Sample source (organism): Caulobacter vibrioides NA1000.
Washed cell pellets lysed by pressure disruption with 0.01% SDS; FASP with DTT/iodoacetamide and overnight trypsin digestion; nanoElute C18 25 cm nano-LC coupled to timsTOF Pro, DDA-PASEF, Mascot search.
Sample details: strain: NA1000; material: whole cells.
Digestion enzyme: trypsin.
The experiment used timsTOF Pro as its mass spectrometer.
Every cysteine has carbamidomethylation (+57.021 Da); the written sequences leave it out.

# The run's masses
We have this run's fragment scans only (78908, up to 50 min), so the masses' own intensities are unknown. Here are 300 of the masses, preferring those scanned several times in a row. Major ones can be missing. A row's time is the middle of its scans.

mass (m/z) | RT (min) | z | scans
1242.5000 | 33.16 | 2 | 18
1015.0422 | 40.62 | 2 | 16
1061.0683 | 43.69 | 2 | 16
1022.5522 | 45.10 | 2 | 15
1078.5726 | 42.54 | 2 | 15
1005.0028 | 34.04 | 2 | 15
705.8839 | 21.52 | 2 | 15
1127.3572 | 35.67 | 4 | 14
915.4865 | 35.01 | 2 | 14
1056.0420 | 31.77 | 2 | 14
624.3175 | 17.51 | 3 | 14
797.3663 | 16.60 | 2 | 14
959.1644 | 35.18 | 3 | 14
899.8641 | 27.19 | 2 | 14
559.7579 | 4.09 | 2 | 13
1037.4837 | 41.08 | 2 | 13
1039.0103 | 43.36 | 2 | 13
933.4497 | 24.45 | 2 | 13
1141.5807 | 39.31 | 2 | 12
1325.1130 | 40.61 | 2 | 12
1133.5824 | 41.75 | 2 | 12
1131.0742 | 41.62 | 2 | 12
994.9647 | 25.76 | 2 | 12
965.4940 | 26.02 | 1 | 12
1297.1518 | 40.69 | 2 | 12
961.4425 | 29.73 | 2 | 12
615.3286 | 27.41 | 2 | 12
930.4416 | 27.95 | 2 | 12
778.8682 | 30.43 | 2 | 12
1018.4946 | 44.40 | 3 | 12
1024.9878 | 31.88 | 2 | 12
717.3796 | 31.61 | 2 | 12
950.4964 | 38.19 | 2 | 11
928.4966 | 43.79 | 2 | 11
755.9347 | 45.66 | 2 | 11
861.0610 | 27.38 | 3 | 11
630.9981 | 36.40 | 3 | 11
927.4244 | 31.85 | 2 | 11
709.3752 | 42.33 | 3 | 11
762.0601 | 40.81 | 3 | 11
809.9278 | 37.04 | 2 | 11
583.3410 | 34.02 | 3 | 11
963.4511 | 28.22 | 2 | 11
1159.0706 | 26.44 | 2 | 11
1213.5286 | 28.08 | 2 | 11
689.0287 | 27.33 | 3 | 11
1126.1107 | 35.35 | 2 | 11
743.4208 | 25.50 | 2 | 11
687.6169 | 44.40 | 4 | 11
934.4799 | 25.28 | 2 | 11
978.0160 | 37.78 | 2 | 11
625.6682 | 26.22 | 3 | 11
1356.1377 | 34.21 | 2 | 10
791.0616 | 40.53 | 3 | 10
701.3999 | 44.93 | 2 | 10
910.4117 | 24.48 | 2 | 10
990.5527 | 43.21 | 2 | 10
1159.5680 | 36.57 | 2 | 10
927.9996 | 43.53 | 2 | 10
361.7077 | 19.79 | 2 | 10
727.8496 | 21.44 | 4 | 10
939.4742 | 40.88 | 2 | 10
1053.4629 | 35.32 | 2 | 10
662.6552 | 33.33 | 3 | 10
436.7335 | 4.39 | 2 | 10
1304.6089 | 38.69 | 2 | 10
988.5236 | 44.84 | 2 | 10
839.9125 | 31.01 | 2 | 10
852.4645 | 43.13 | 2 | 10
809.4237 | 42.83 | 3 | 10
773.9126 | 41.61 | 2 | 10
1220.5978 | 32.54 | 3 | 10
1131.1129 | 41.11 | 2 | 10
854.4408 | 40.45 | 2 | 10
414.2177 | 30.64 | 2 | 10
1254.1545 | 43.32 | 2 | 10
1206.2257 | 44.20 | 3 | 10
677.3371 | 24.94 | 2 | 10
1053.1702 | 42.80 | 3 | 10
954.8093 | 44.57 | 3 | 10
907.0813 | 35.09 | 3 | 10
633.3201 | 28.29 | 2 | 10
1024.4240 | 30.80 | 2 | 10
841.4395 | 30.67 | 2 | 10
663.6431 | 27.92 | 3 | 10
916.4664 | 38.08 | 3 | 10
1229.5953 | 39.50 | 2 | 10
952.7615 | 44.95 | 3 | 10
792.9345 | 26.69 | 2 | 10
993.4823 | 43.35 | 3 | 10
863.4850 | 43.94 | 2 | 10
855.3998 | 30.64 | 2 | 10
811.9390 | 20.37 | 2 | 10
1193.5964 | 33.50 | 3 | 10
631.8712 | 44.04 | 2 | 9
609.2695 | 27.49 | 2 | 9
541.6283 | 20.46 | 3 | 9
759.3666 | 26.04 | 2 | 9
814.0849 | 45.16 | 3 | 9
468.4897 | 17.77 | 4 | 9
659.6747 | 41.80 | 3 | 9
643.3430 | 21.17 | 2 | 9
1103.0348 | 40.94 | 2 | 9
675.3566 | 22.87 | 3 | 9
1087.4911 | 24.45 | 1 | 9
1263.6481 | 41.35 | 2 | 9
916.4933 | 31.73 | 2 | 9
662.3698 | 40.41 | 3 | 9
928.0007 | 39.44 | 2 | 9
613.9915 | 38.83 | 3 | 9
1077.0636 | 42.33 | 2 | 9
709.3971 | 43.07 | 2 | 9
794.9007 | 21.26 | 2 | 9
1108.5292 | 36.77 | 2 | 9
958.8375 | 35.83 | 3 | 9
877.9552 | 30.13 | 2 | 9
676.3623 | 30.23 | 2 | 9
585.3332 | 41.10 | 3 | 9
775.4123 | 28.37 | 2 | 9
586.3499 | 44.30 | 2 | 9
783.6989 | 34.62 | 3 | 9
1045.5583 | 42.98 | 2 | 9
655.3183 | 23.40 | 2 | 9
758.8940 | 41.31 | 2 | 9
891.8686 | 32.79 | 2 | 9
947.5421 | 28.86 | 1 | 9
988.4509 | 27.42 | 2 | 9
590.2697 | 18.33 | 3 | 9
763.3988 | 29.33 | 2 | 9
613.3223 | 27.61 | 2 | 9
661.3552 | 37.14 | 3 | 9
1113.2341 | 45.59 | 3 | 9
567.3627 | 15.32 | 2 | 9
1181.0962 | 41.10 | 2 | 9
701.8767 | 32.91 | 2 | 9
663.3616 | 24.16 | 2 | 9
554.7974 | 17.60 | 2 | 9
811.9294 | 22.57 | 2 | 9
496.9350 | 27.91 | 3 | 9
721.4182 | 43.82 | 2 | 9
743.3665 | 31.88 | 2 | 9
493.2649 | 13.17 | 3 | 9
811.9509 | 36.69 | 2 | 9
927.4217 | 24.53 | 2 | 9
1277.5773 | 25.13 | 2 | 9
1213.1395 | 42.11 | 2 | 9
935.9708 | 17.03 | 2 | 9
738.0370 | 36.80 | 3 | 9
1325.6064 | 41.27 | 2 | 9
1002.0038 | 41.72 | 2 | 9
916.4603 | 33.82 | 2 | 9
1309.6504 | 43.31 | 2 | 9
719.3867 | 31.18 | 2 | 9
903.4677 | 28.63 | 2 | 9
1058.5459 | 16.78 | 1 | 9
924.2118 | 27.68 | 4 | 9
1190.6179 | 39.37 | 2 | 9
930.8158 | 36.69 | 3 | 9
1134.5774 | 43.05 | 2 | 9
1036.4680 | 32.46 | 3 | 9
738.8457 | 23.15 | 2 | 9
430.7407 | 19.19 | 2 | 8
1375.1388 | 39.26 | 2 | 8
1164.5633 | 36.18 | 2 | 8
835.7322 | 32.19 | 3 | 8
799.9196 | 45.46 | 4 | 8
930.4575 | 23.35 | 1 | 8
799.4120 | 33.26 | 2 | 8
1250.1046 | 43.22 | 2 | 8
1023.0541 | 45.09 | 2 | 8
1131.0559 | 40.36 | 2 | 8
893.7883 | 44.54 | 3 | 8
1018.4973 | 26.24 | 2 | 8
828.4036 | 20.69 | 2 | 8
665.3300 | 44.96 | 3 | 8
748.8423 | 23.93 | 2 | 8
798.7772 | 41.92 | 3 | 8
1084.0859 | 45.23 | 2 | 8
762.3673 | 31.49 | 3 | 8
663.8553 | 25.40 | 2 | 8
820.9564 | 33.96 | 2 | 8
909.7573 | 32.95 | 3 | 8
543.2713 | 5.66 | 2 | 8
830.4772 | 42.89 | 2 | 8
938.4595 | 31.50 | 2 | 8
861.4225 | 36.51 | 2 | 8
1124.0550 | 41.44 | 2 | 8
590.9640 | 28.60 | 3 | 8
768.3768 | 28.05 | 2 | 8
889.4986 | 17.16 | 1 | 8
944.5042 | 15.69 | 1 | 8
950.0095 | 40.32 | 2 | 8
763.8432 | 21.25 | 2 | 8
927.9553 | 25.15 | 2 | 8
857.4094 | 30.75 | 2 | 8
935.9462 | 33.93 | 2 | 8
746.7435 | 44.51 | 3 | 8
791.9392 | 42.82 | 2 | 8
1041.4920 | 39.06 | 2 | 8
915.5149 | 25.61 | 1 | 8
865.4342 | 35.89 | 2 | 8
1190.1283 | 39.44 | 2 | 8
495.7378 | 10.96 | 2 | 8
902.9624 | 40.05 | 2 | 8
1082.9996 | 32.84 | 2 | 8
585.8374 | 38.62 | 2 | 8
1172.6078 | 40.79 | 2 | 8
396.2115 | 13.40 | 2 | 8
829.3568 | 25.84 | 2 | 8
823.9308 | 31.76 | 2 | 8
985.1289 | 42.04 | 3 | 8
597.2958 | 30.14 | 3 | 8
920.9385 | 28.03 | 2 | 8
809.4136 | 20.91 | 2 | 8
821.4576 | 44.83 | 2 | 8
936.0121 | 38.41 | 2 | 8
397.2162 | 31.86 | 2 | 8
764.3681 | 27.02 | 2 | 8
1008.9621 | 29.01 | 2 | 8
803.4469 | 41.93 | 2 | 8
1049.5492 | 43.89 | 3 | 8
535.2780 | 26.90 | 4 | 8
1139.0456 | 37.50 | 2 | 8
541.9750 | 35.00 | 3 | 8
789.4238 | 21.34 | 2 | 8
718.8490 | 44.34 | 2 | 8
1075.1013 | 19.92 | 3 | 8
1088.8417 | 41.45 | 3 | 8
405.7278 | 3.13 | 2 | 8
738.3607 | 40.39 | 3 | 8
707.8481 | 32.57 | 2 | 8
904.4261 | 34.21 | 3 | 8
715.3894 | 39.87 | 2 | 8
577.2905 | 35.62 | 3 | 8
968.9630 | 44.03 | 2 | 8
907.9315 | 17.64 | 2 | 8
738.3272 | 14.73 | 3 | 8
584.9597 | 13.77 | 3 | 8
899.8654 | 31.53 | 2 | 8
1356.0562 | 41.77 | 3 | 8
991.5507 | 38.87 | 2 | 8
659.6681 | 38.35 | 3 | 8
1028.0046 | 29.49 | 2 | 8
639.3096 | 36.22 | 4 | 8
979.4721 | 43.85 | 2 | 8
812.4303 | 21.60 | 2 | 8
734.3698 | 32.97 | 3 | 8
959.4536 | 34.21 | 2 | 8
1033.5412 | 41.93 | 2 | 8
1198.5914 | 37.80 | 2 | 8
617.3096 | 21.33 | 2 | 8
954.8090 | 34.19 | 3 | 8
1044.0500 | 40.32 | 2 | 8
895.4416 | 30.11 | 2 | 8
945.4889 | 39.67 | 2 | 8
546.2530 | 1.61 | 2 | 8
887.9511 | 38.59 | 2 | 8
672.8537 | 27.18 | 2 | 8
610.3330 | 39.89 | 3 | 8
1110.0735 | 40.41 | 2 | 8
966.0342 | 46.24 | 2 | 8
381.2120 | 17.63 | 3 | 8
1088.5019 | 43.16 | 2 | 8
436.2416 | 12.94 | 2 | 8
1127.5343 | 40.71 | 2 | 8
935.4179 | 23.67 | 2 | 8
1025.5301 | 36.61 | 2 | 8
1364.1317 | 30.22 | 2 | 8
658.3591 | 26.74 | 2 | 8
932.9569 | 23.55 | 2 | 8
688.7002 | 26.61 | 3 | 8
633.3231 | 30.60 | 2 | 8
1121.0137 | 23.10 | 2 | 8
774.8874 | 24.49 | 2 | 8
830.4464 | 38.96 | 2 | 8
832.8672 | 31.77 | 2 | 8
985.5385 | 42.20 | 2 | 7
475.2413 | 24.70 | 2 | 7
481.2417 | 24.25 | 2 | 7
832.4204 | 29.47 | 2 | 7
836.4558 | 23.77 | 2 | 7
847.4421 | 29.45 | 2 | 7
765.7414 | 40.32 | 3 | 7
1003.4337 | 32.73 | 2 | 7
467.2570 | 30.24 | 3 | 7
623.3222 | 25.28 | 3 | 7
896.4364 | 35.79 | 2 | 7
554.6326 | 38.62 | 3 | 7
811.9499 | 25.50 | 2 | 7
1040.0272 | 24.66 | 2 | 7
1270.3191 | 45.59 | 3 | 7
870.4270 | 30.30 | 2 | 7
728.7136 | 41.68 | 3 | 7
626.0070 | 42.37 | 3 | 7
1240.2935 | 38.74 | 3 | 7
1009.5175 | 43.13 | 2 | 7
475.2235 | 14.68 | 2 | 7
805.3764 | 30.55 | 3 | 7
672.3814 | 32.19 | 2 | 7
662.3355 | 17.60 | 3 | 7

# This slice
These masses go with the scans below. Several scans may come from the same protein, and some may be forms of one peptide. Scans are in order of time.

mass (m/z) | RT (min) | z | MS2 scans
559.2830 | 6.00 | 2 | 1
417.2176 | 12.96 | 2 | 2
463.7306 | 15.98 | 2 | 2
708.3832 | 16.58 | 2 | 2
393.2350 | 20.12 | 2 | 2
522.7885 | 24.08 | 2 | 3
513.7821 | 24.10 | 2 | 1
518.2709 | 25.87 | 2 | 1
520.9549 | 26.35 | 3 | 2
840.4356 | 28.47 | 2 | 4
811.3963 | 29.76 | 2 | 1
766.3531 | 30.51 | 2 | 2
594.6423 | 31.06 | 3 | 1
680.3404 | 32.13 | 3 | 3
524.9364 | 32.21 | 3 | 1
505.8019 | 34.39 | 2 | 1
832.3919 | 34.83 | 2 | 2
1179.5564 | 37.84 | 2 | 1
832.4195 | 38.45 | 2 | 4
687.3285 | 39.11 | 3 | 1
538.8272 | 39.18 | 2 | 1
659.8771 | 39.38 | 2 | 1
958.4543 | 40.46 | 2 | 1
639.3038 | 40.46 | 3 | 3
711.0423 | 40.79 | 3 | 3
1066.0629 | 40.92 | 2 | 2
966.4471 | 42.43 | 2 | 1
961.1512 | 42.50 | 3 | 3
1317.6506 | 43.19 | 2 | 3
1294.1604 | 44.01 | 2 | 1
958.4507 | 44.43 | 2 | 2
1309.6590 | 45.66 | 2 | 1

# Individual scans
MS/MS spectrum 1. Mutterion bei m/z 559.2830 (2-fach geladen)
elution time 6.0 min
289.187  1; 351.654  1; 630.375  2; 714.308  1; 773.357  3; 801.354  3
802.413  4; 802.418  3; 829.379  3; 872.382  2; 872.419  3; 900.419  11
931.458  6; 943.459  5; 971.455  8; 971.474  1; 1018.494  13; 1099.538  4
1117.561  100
Top hit: VSEGDRGGAAAK
Chance of being right: 99%
Assigned peaks: 1117.56 prec, 1018.49 y11, 900.42 b10, 971.46 b11, 931.46 y10, 943.46 a11, 829.38 b9, 872.42 a10, 802.42 y9, 289.19 y3

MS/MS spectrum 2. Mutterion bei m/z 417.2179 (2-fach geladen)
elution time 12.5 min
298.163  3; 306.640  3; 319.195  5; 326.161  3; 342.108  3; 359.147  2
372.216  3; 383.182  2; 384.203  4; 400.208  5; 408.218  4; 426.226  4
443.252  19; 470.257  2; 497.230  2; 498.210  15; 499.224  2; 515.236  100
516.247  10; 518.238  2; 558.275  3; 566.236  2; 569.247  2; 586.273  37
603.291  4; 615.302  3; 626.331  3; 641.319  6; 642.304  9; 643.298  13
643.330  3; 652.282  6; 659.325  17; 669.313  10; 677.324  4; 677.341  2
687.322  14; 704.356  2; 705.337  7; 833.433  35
Top hit: RWGDATK
Chance of being right: 99%
Assigned peaks: 515.24 b4, 586.27 b5, 659.33 a6, 498.21 b4-NH3, 687.32 b6, 669.31 b6-H2O, 400.21 b3, 319.20 y3, 677.32 y6, 558.28 a5, 326.16 b2-NH3, 372.22 a3, 569.25 b5-NH3, 383.18 b3-NH3, 497.23 b4-H2O

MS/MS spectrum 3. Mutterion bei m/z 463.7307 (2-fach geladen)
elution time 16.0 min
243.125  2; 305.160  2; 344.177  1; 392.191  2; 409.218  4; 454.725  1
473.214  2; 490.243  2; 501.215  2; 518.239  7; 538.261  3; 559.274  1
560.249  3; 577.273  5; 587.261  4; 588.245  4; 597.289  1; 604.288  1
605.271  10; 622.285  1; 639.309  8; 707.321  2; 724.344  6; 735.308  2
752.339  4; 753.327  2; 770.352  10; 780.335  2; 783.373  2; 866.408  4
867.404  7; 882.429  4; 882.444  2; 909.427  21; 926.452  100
Top hit: RMTESFR
Chance of being right: 99%
Assigned peaks: 926.45 prec, 770.35 y6, 605.27 b5, 639.31 y5, 518.24 b4, 724.34 a6, 577.27 a5, 409.22 y3, 588.25 b5-NH3, 752.34 b6, 587.26 b5-H2O, 538.26 y4, 490.24 a4, 392.19 y3-NH3, 501.22 b4-NH3, 305.16 y2-NH3, 753.33 y6-NH3, 735.31 b6-NH3, 622.29 y5-NH3, 454.73 prec-H2O 2+

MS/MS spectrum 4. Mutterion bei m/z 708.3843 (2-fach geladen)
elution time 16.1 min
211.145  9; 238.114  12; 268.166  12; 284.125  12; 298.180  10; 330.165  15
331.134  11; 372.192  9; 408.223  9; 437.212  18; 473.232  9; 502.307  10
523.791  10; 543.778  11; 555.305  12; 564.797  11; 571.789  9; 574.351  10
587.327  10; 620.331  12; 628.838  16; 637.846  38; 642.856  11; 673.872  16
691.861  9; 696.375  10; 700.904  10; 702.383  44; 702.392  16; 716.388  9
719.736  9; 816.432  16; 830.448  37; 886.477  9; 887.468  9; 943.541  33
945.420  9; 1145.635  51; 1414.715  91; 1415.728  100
Top hit: AAQTTLQEAQAKR
Chance of being right: 99%
Assigned peaks: 1145.64 y10, 830.45 y7, 943.54 y8, 628.84 y11-NH3 2+, 702.39 y6, 564.80 y10-NH3 2+, 502.31 y4, 696.38 b7-H2O, 473.23 b5, 372.19 b4

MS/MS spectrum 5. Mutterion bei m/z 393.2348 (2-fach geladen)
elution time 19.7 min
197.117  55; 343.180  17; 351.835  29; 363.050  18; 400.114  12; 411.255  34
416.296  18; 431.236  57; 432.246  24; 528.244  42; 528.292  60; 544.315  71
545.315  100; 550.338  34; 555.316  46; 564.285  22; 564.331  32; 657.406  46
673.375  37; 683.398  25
Top hit: QLLGQAR
Chance of being right: 85%
Other candidates: none of these (confidence 15%)
Assigned peaks: 544.32 y5, 431.24 y4, 657.41 y6

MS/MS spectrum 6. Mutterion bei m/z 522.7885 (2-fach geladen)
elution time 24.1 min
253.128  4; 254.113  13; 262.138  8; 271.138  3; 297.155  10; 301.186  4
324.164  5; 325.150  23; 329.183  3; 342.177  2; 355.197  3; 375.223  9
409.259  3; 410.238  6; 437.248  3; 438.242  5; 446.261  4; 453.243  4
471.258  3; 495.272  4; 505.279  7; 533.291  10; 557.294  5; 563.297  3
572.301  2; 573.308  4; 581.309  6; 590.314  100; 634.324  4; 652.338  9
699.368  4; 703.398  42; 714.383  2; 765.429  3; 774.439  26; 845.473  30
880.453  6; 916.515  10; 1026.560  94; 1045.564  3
Top hit: QAAAIGSALDK
Chance of being right: 99%
Assigned peaks: 590.31 y6, 703.40 y7, 845.47 y9, 774.44 y8, 325.15 b4-NH3, 254.11 b3-NH3, 916.52 y10, 533.29 y5, 375.22 y3, 652.34 b8-H2O, 262.14 y2, 581.31 b7-H2O, 880.45 b10-H2O, 324.16 b4-H2O, 446.26 y4, 253.13 b3-H2O, 329.18 internal AIGS, 271.14 b3, 437.25 b5-H2O, 765.43 b9-H2O, 342.18 b4, 572.30 y6-H2O

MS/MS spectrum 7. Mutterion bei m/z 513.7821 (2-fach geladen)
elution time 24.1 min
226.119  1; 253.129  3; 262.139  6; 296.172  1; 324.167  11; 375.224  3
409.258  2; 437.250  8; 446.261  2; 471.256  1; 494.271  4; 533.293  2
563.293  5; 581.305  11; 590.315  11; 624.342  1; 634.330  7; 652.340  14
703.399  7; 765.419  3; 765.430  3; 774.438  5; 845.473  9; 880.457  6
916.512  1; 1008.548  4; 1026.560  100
Top hit: no confident match

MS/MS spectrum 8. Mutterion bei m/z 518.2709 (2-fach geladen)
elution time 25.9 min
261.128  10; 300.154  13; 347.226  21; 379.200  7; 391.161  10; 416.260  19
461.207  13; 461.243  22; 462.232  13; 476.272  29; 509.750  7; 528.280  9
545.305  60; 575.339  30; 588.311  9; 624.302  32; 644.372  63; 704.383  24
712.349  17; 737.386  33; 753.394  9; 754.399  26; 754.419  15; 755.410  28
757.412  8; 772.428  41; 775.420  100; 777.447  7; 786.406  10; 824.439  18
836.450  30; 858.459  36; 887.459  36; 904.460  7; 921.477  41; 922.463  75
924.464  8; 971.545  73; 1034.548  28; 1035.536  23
Top hit: LM(ox)AEVESLK
Chance of being right: 99%
Assigned peaks: 775.42 y7, 922.46 y8, 858.46 y8-CH4SO, 575.34 y5, 476.27 y4, 704.38 y6, 1035.54 prec, 347.23 y3, 712.35 b7-CH4SO, 461.21 b4, 300.15 internal AEV, 261.13 b2, 757.41 y7-H2O

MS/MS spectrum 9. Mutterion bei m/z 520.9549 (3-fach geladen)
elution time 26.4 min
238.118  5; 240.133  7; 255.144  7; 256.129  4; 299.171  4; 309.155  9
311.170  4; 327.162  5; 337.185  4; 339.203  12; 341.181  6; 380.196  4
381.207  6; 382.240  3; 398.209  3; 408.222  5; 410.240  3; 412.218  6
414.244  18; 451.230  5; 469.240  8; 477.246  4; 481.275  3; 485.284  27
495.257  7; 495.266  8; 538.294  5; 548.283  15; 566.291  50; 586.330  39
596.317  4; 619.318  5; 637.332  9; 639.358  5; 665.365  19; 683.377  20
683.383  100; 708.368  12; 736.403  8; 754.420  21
Top hit: AAPASAPAAVAPTAAAPR
Chance of being right: 99%
Assigned peaks: 683.38 y7, 566.29 b7, 586.33 y6, 485.28 y5, 754.42 y8, 665.37 y7-H2O, 414.24 y4, 548.28 b7-H2O, 708.37 b9, 339.20 internal PAAV, 637.33 b8, 469.24 b6, 736.40 y8-H2O, 495.26 internal PASAPA, 240.13 b3, 255.14 y2-NH3, 341.18 internal APTA, 412.22 internal PTAAA, 238.12 internal PAS-H2O, 451.23 b6-H2O, 619.32 b8-H2O, 538.29 y12-NH3 2+, 311.17 b4, 256.13 internal PAS, 380.20 b5-H2O, 398.21 b5, 410.24 internal PAAVA

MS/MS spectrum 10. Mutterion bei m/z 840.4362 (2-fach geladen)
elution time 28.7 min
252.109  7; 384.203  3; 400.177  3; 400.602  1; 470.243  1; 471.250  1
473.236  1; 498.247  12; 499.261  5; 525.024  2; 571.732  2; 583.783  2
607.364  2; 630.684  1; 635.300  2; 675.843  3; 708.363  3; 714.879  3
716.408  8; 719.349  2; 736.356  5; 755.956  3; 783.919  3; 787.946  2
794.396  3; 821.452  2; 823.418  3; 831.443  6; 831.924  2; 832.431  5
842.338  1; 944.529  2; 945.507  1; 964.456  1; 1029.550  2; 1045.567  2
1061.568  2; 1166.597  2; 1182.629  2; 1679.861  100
Top hit: GGHFVHTLN(deam)GSGLAVGR
Chance of being right: 90%
Assigned peaks: 1679.86 prec, 498.25 b5, 716.41 y8, 252.11 b3, 831.44 y9, 736.36 b7, 708.36 a7, 714.88 y14 2+, 384.20 internal HFV, 635.30 b6, 944.53 y10, 1182.63 y12, 831.92 prec-NH3 2+, 1045.57 y11, 964.46 b9

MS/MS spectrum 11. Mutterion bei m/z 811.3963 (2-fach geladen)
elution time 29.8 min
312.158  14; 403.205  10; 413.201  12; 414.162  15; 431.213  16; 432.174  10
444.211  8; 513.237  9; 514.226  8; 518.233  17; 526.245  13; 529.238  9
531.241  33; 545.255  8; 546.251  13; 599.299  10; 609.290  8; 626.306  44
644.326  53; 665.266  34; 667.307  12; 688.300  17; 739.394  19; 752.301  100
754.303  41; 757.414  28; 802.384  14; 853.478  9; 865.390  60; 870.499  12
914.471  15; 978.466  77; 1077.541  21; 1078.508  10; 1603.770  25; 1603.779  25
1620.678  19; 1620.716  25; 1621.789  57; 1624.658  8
Top hit: no reliable match

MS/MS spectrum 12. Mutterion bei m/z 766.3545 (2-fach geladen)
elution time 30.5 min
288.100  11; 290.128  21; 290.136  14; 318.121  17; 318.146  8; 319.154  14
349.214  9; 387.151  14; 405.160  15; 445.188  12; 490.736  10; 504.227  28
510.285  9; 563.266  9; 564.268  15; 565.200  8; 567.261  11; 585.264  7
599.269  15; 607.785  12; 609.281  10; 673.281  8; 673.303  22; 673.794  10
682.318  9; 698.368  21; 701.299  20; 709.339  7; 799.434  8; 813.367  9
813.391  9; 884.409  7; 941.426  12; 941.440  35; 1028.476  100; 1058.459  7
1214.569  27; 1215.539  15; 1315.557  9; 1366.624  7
Top hit: SVMWSGADLEGHSR
Chance of being right: 99%
Assigned peaks: 1028.48 y10, 941.44 y9, 504.23 b4, 1214.57 y11, 673.30 y12 2+, 698.37 y6, 701.30 b7-H2O, 405.16 internal MWS, 599.27 y11-NH3 2+, 387.15 internal MWS-H2O, 607.79 y11 2+, 567.26 y5-H2O, 813.39 y7, 318.15 b3, 1058.46 b10-H2O, 585.26 y5, 884.41 y8

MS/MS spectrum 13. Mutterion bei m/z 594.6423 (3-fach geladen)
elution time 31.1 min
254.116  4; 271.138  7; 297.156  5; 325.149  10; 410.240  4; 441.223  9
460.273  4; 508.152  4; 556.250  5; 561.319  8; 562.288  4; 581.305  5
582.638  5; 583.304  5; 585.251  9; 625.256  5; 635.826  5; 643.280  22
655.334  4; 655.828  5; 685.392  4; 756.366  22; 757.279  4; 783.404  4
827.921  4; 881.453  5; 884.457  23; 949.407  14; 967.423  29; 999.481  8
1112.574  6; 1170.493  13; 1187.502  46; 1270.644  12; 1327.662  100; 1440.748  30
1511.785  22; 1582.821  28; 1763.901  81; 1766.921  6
Compared with scan 6, this peptide measures about 737.34 Da heavier. Shared peaks include scan 6's b3. Shifted by that mass: scan 6's y2 to 999.48 (y8 here), y3 to 1112.57 (y9 here), y5 to 1270.64 (y11 here), y6 to 1327.66 (y12 here), y7 to 1440.75 (y13 here).
Top hit: QAAAIGSALDKLSDEHR
Chance of being right: 99%
Assigned peaks: 1327.66 y12, 1440.75 y13, 1582.82 y15, 884.46 y7, 756.37 y6, 1511.79 y14, 643.28 y5, 1270.64 y11, 325.15 b4-NH3, 441.22 y3, 999.48 y8, 561.32 b12-H2O 2+, 271.14 b3, 1112.57 y9, 583.30 y10-H2O 2+, 581.31 b7-H2O, 655.83 y12-NH3 2+, 556.25 y4, 635.83 y11 2+, 254.12 b3-NH3, 655.33 y12-H2O 2+, 783.40 y15-NH3 2+

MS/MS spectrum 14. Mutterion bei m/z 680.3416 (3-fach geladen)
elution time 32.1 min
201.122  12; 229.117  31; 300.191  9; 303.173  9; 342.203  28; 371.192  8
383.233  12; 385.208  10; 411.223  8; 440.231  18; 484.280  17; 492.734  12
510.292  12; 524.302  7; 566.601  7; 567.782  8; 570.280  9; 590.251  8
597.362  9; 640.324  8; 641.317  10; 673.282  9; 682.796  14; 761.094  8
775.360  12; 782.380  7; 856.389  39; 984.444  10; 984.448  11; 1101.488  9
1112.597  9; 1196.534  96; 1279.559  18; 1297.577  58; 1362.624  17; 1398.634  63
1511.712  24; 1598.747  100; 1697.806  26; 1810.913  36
Top hit: VELVSITTPDQSEAEHQR
Chance of being right: 99%
Assigned peaks: 1598.75 y14, 1196.53 y10, 1398.63 y12, 1297.58 y11, 856.39 y7, 1810.91 y16, 229.12 b2, 342.20 b3, 1697.81 y15, 1511.71 y13, 440.23 y3, 1279.56 y11-H2O, 492.73 y8 2+, 201.12 a2, 510.29 b5-H2O, 984.45 y8, 300.19 internal LVS, 303.17 y2, 640.32 y5, 590.25 y10-NH3 2+

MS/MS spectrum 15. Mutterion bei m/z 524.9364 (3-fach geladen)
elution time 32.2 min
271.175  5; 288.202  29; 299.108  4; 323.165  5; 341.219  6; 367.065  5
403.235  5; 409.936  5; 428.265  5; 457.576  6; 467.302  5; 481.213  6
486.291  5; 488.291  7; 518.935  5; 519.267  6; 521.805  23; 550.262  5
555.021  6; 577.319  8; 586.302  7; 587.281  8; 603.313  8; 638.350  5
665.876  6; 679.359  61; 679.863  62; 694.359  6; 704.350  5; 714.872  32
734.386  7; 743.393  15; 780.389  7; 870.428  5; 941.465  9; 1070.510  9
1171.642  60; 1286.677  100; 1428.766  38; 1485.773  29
Top hit: SGAADEAVRLDAELR
Chance of being right: 99%
Assigned peaks: 1286.68 y11, 679.86 y12 2+ isotope, 679.36 y12 2+, 1171.64 y10, 1428.77 y13, 714.87 y13 2+, 288.20 y2, 1485.77 y14, 521.81 y9 2+, 743.39 y14 2+, 603.31 y5, 577.32 y10-H2O 2+, 734.39 y14-H2O 2+, 488.29 y4, 519.27 prec-NH3 3+, 486.29 y8 2+, 271.18 y2-NH3, 518.94 prec-H2O 3+

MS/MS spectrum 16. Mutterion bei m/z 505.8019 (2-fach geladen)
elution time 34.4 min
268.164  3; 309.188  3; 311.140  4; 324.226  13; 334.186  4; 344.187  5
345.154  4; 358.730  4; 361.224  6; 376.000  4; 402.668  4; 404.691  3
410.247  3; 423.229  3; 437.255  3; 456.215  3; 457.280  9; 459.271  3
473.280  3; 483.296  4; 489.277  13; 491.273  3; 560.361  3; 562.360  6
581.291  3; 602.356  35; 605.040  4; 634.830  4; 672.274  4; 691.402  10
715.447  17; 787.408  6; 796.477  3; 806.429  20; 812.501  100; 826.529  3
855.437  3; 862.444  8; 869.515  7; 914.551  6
Top hit: no reliable match

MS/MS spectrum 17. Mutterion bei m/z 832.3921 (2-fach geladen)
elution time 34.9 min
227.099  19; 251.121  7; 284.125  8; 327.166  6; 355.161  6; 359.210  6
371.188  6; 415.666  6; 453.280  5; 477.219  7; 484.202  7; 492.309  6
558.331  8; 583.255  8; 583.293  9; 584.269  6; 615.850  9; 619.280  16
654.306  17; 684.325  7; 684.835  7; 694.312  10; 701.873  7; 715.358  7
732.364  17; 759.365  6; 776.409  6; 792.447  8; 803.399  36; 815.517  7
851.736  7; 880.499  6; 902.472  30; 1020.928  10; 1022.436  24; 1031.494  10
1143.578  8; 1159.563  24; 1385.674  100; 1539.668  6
Top hit: FMPEGAEVALADSNGR
Chance of being right: 90%
Assigned peaks: 1385.67 y14, 803.40 y8, 902.47 y9, 1159.56 y12, 732.36 y7, 619.28 y6, 284.13 internal PEG, 684.84 y14-NH3 2+, 251.12 a2, 484.20 internal PEGAE, 684.33 y14-H2O 2+, 355.16 internal PEGA

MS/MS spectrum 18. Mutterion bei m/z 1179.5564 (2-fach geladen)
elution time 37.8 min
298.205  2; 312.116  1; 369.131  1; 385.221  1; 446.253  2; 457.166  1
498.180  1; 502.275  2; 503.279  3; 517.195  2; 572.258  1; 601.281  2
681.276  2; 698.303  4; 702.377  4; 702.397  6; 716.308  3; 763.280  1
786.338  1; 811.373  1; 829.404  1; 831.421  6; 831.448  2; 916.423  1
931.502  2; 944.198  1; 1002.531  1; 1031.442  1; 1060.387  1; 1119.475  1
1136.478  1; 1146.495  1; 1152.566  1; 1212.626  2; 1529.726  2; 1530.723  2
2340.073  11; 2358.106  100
Top hit: GEEAELSISDDGPGAVESLGGGVGR
Chance of being right: 90%
Assigned peaks: 2358.11 prec, 831.42 y9, 702.40 y8, 698.30 b7-H2O, 716.31 b7, 502.28 y6, 1530.72 y17 isotope, 1212.63 y14, 1529.73 y17, 1031.44 b10, 498.18 b5-H2O, 811.37 b8-H2O, 829.40 b8, 1146.50 b11, 916.42 b9

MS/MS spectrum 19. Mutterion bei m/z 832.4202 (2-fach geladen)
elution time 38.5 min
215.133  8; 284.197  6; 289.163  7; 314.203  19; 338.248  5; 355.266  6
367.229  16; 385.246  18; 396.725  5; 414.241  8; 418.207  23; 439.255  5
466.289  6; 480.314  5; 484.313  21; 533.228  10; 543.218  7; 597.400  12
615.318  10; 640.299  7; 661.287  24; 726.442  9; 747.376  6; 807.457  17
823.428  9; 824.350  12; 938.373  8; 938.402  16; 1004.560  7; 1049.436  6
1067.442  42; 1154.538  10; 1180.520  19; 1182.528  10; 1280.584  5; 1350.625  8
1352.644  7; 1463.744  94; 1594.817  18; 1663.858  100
Top hit: TLVAVLENYQDEGGR
Chance of being right: 99%
Assigned peaks: 1067.44 y9, 661.29 y6, 418.21 y4, 484.31 b5, 314.20 b3, 1180.52 y10, 385.25 b4, 367.23 b4-H2O, 938.40 y8, 824.35 y7, 597.40 b6, 533.23 y5, 726.44 b7, 823.43 prec-H2O 2+, 1350.63 y12, 289.16 y3, 640.30 y11 2+, 284.20 internal LVA, 1049.44 y9-H2O

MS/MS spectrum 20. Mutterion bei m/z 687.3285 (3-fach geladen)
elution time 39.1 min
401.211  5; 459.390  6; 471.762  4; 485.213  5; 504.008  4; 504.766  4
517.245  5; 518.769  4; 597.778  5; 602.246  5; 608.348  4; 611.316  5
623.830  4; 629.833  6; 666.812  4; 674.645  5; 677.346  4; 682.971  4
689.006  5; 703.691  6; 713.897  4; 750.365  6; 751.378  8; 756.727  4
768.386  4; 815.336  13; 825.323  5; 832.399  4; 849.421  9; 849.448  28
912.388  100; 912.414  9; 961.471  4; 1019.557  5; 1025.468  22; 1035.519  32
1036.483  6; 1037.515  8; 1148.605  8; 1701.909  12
Top hit: KTYDLEVWLPSQDM(ox)YR
Chance of being right: 90%
Assigned peaks: 912.39 y7, 1035.52 b8, 849.45 b7, 1025.47 y8, 815.34 y6, 1148.61 b9, 750.37 b6, 485.21 y3, 597.78 y9-NH3 2+, 832.40 b7-NH3, 961.47 y8-CH4SO

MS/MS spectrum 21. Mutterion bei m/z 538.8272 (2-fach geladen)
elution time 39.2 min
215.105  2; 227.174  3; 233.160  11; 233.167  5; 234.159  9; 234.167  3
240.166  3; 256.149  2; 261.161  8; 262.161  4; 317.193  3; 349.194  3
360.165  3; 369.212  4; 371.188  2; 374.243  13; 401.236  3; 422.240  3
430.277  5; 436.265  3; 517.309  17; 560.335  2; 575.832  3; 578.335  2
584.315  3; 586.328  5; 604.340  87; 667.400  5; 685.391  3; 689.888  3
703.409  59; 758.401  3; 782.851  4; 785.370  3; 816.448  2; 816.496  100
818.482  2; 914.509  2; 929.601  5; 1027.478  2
Top hit: FILVSSLAAR
Chance of being right: 99%
Assigned peaks: 816.50 y8, 604.34 y6, 703.41 y7, 517.31 y5, 374.24 b3, 261.16 b2, 233.17 a2, 430.28 y4, 586.33 y6-H2O, 227.17 internal IL, 317.19 y3

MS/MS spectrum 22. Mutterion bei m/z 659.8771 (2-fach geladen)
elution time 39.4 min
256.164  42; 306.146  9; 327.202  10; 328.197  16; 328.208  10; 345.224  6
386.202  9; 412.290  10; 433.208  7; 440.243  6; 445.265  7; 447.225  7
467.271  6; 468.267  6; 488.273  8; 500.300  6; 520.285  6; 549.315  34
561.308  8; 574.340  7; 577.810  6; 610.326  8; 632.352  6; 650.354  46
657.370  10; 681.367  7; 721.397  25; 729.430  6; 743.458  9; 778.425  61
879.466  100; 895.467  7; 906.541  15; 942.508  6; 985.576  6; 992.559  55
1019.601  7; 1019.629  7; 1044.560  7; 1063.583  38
Top hit: GVVAITGATGFLGR
Chance of being right: 99%
Assigned peaks: 879.47 y9, 778.43 y8, 992.56 y10, 650.35 y6, 256.16 b3, 1063.58 y11, 549.32 y5, 721.40 y7, 328.20 y3-NH3, 327.20 b4, 306.15 internal TGF, 488.27 y10-NH3 2+, 345.22 y3, 632.35 y6-H2O, 440.24 y9 2+

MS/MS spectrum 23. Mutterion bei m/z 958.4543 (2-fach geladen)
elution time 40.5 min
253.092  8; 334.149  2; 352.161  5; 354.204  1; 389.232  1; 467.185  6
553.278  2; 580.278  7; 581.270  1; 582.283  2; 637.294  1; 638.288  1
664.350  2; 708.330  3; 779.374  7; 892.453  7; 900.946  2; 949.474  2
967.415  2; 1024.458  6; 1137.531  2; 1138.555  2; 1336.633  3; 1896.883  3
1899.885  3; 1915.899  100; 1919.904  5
Top hit: DHVDLGAALGGMDFEAAAR
Chance of being right: 99%
Assigned peaks: 1915.90 prec, 253.09 b2, 892.45 b9, 580.28 b5, 779.37 b8, 467.19 b4, 1024.46 y10, 352.16 b3, 1336.63 y14, 708.33 b7, 949.47 b10, 900.95 y18 2+, 967.42 y9, 664.35 y6, 1137.53 b12, 334.15 b3-H2O, 637.29 b6

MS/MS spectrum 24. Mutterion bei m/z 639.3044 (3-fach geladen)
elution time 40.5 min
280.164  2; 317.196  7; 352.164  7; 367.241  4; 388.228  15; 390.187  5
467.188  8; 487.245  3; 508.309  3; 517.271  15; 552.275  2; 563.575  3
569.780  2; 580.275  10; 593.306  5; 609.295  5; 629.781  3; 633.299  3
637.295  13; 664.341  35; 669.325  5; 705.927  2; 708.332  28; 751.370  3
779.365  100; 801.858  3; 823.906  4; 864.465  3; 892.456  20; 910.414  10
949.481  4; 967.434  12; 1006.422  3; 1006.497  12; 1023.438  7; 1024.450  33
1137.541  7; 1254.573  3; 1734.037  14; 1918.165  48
Same neutral mass as scan 23, at another charge and at about the same time. Recurring here: that scan's b7, b8, b9, b10, b12, y6, y9 and y10.
Top hit: DHVDLGAALGGMDFEAAAR
Chance of being right: 99%
Assigned peaks: 779.37 b8, 664.34 y6, 1024.45 y10, 708.33 b7, 892.46 b9, 517.27 y5, 388.23 y4, 637.30 b6, 967.43 y9, 1006.50 b11, 910.41 y8, 580.28 b5, 467.19 b4, 317.20 y3, 352.16 b3, 1137.54 b12, 390.19 b8 2+, 949.48 b10, 823.91 y17-NH3 2+, 751.37 a8, 864.47 a9, 633.30 prec-H2O 3+, 552.28 a5

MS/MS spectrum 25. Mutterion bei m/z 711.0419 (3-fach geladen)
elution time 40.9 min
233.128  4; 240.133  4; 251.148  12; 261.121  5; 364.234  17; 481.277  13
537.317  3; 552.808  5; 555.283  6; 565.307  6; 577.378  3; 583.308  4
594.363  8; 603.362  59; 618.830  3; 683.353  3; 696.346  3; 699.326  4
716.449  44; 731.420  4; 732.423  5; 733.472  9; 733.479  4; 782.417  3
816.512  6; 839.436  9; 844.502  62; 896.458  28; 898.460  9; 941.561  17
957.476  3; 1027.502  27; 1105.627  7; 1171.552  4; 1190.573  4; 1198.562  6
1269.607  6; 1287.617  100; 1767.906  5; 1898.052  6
Top hit: IHIPAALQPYMGGVTHIGGQA
Chance of being right: 99%
Assigned peaks: 1287.62 y13, 844.50 b8, 603.36 b6, 716.45 b7, 896.46 y10, 1027.50 y11, 941.56 b9, 364.23 b3, 481.28 internal PAALQ, 251.15 b2, 839.44 y9, 816.51 a8, 1269.61 y13-H2O, 552.81 b10 2+, 1767.91 y18, 699.33 y14-H2O 2+, 240.13 internal PAA, 1190.57 y12, 683.35 y7, 782.42 y8

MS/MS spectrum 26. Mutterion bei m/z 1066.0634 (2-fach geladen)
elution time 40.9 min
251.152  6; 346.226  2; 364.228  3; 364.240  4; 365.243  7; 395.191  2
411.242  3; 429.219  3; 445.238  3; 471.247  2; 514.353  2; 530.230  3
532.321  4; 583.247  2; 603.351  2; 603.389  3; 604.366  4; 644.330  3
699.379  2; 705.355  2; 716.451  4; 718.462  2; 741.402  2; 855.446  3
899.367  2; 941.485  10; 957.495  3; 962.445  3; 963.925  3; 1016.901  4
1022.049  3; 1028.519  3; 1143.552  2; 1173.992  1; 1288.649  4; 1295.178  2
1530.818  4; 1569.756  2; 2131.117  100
Same neutral mass as scan 25, in a different charge state and at about the same time. The peaks in common include scan 25's b2, b3, b6 and b7.
Top hit: IHIPAALQPYMGGVTHIGGQA
Chance of being right: 90%
Assigned peaks: 251.15 b2, 364.24 b3, 532.32 b5, 716.45 b7, 957.50 b19 2+, 445.24 y5, 603.35 b6, 346.23 b3-H2O

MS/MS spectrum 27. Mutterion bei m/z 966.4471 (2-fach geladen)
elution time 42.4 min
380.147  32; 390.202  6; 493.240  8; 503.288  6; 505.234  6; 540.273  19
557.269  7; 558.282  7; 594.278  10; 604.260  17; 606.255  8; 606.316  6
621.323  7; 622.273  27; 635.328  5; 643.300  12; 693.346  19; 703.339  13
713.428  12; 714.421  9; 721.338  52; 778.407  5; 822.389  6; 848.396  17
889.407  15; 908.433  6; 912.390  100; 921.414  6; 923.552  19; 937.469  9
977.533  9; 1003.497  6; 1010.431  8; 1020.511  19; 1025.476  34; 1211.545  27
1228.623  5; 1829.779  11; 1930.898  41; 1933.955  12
Compared with scan 20, the neutral mass is about 128.08 Da lighter. Recurring here: that scan's y7 and y8. Shifted by that mass: that scan's b6 to 622.27 (b5 here), b9 to 1020.51 (b8 here).
Top hit: TYDLEVWLPSQDM(ox)YR
Chance of being right: 90%
Assigned peaks: 912.39 y7, 721.34 b6, 1025.48 y8, 380.15 b3, 1211.55 y9, 622.27 b5, 693.35 a6, 1020.51 b8, 604.26 b5-H2O, 848.40 y7-CH4SO, 889.41 b7-H2O, 703.34 b6-H2O, 594.28 a5

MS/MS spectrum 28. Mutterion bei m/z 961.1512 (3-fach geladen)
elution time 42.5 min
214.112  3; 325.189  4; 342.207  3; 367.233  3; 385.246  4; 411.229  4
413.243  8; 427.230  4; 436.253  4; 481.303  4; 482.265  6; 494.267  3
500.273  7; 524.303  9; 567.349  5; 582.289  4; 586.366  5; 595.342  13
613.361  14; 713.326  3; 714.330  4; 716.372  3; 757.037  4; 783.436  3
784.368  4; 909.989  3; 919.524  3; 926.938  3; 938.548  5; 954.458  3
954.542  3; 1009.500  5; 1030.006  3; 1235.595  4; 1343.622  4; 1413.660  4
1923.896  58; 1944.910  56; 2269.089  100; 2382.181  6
Top hit: DLLASLPNIPAPEVPAGEDEHGNLEQR
Chance of being right: 60%
Other candidates: none of these (confidence 40%)
Assigned peaks: 2269.09 y21, 1944.91 y18, 613.36 b6, 595.34 b6-H2O, 413.24 b4, 500.27 b5, 482.27 b5-H2O, 2382.18 y22, 325.19 internal LPN, 385.25 a4, 716.37 y6, 919.52 b9-H2O, 342.21 b3, 494.27 internal PAPEV

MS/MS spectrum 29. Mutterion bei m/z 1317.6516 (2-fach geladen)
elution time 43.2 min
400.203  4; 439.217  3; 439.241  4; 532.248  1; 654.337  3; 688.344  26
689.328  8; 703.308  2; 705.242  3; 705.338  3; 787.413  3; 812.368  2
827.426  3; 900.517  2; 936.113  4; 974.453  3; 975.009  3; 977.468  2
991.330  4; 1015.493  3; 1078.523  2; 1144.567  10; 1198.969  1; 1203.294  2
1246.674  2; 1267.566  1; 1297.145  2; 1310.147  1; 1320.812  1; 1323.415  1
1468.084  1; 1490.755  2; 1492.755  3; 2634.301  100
Top hit: QIQSLEQM(ox)GIPAGSYDLVPLDGMR
Chance of being right: 60%
Other candidates: none of these (confidence 40%)
Assigned peaks: 2634.30 prec, 688.34 y6, 1144.57 b10, 787.41 y7, 827.43 b7, 974.45 b8

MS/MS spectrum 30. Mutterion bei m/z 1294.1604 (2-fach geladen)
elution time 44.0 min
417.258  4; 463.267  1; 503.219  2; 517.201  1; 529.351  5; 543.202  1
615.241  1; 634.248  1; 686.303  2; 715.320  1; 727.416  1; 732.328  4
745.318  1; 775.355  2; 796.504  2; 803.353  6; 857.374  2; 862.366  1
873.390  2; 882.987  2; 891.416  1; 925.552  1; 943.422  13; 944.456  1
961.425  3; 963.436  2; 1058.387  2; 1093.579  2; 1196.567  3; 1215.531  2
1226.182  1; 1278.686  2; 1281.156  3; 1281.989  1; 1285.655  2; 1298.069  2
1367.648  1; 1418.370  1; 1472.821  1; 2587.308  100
Top hit: ASEDMVVASAPGVVYADEPAVLAAVR
Chance of being right: 90%
Assigned peaks: 2587.31 prec, 943.42 b10-H2O, 803.35 b8, 529.35 y5, 732.33 b7, 961.43 b10, 1196.57 b13-H2O, 1093.58 y11-H2O, 1285.66 prec-NH3 2+, 796.50 y8, 925.55 y9, 615.24 b6-H2O, 1472.82 y14

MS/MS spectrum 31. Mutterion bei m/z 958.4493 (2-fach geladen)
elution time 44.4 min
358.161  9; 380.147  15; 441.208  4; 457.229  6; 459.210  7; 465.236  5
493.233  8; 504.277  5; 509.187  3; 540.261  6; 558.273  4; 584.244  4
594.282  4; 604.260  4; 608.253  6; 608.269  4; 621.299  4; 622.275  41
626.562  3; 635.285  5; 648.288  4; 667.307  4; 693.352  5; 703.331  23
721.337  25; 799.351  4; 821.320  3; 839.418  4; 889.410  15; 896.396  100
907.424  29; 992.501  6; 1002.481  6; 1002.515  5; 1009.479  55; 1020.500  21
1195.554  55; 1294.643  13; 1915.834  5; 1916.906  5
Against scan 27, this peptide measures about 16.00 Da lighter. Shared peaks include scan 27's b3, b5, b6 and b8. Moved by the same mass: scan 27's y7 to 896.40, y8 to 1009.48, y9 to 1195.55.
Top hit: TYDLEVWLPSQDMYR
Chance of being right: 99%
Assigned peaks: 896.40 y7, 1195.55 y9, 1009.48 y8, 622.28 b5, 907.42 b7, 721.34 b6, 703.33 b6-H2O, 1020.50 b8, 380.15 b3, 889.41 b7-H2O, 1294.64 y10, 358.16 internal DLE, 493.23 b4, 457.23 internal DLEV, 1002.48 b8-H2O, 693.35 a6, 465.24 a4, 604.26 b5-H2O, 799.35 y6, 584.24 y4, 594.28 a5

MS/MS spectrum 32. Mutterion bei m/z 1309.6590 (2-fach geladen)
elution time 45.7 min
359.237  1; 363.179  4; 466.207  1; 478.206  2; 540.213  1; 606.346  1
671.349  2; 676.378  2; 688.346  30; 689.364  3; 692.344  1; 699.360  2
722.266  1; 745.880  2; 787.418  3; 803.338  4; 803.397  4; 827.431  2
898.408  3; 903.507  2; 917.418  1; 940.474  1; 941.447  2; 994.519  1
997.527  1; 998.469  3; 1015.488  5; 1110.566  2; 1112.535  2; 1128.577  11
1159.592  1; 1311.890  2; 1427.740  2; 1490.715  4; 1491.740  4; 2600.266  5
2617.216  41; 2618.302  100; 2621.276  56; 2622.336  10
Top hit: QIQSLEQMGIPAGSYDLVPLDGMR
Chance of being right: 90%
Assigned peaks: 2618.30 prec, 688.35 y6, 1128.58 b10, 1015.49 b9, 1490.72 y14, 363.18 y3, 787.42 y7, 998.47 b9-NH3, 699.36 b6, 827.43 b7, 1110.57 b10-H2O, 745.88 y14 2+, 941.45 b8-NH3, 478.21 y4, 940.47 b8-H2O, 997.53 y9-H2O

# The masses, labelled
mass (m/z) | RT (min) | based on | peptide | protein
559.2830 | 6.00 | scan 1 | VSEGDRGGAAAK | ribH2
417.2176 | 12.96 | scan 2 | RWGDATK | serS
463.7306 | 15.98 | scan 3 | RMTESFR | Acetyltransferase component of pyruvate dehydrogenase complex (A0A0H3C893)
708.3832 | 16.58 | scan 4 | AAQTTLQEAQAKR | serS
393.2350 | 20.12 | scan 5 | QLLGQAR | ribH2
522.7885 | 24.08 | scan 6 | QAAAIGSALDK | serS
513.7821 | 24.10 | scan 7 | unlabelled | -
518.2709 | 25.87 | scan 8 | LM(ox)AEVESLK | serS
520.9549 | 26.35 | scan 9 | AAPASAPAAVAPTAAAPR | Acetyltransferase component of pyruvate dehydrogenase complex (A0A0H3C893)
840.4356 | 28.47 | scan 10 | GGHFVHTLN(deam)GSGLAVGR | serS
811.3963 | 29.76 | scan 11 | unlabelled | -
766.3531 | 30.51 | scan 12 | SVMWSGADLEGHSR | phyK
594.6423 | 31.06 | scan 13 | QAAAIGSALDKLSDEHR | serS
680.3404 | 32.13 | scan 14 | VELVSITTPDQSEAEHQR | serS
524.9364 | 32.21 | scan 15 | SGAADEAVRLDAELR | serS
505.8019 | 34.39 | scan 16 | unlabelled | -
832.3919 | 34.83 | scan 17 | FMPEGAEVALADSNGR | phyK
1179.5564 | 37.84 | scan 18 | GEEAELSISDDGPGAVESLGGGVGR | phyK
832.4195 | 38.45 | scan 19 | TLVAVLENYQDEGGR | serS
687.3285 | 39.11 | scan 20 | KTYDLEVWLPSQDM(ox)YR | serS
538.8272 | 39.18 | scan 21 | FILVSSLAAR | cerR
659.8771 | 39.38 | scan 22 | GVVAITGATGFLGR | cerR
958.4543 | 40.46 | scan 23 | DHVDLGAALGGMDFEAAAR | serS
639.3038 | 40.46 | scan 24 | DHVDLGAALGGMDFEAAAR | serS
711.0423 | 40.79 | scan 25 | IHIPAALQPYMGGVTHIGGQA | serS
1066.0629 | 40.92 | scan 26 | IHIPAALQPYMGGVTHIGGQA | serS
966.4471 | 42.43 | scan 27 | TYDLEVWLPSQDM(ox)YR | serS
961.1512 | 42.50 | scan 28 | DLLASLPNIPAPEVPAGEDEHGNLEQR (uncertain) | serS, if the peptide is right
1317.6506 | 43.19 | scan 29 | QIQSLEQM(ox)GIPAGSYDLVPLDGMR (uncertain) | Acetyltransferase component of pyruvate dehydrogenase complex (A0A0H3C893), if the peptide is right
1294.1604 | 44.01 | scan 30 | ASEDMVVASAPGVVYADEPAVLAAVR | phyK
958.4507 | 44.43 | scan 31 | TYDLEVWLPSQDMYR | serS
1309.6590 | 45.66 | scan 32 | QIQSLEQMGIPAGSYDLVPLDGMR | Acetyltransferase component of pyruvate dehydrogenase complex (A0A0H3C893)

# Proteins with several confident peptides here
- Scans 1 and 5: 2 peptides of 6,7-dimethyl-8-ribityllumazine synthase 2 (ribH2, Q9A8J4). These scans cover residues 126-137 and 148-154 of its 154 residues.
- Scans 2, 4, 6, 8, 10, 13, 14, 15, 19, 20, 23, 24, 25, 26, 27 and 31: 13 peptides of Serine--tRNA ligase (serS, B8GX53). These scans cover residues 24-51, 73-81, 127-133, 144-162, 241-257, 339-356, 388-403 and 430-482 of its 482 residues. Scan 28 may belong here too.
- Scans 3, 9 and 32: 3 peptides of Acetyltransferase component of pyruvate dehydrogenase complex (CCNA_01803, A0A0H3C893). These scans cover residues 170-211 and 217-223 of its 428 residues. Scan 29 may belong here too.
- Scans 12, 17, 18 and 30: 4 peptides of histidine kinase (phyK, A0A0H3CDH4). These scans cover residues 137-162, 190-205, 231-244 and 503-527 of its 567 residues.
- Scans 21 and 22: 2 peptides of Ceramide reductase (cerR, A0A0H3C8X7). These scans cover residues 7-20 and 111-120 of its 317 residues.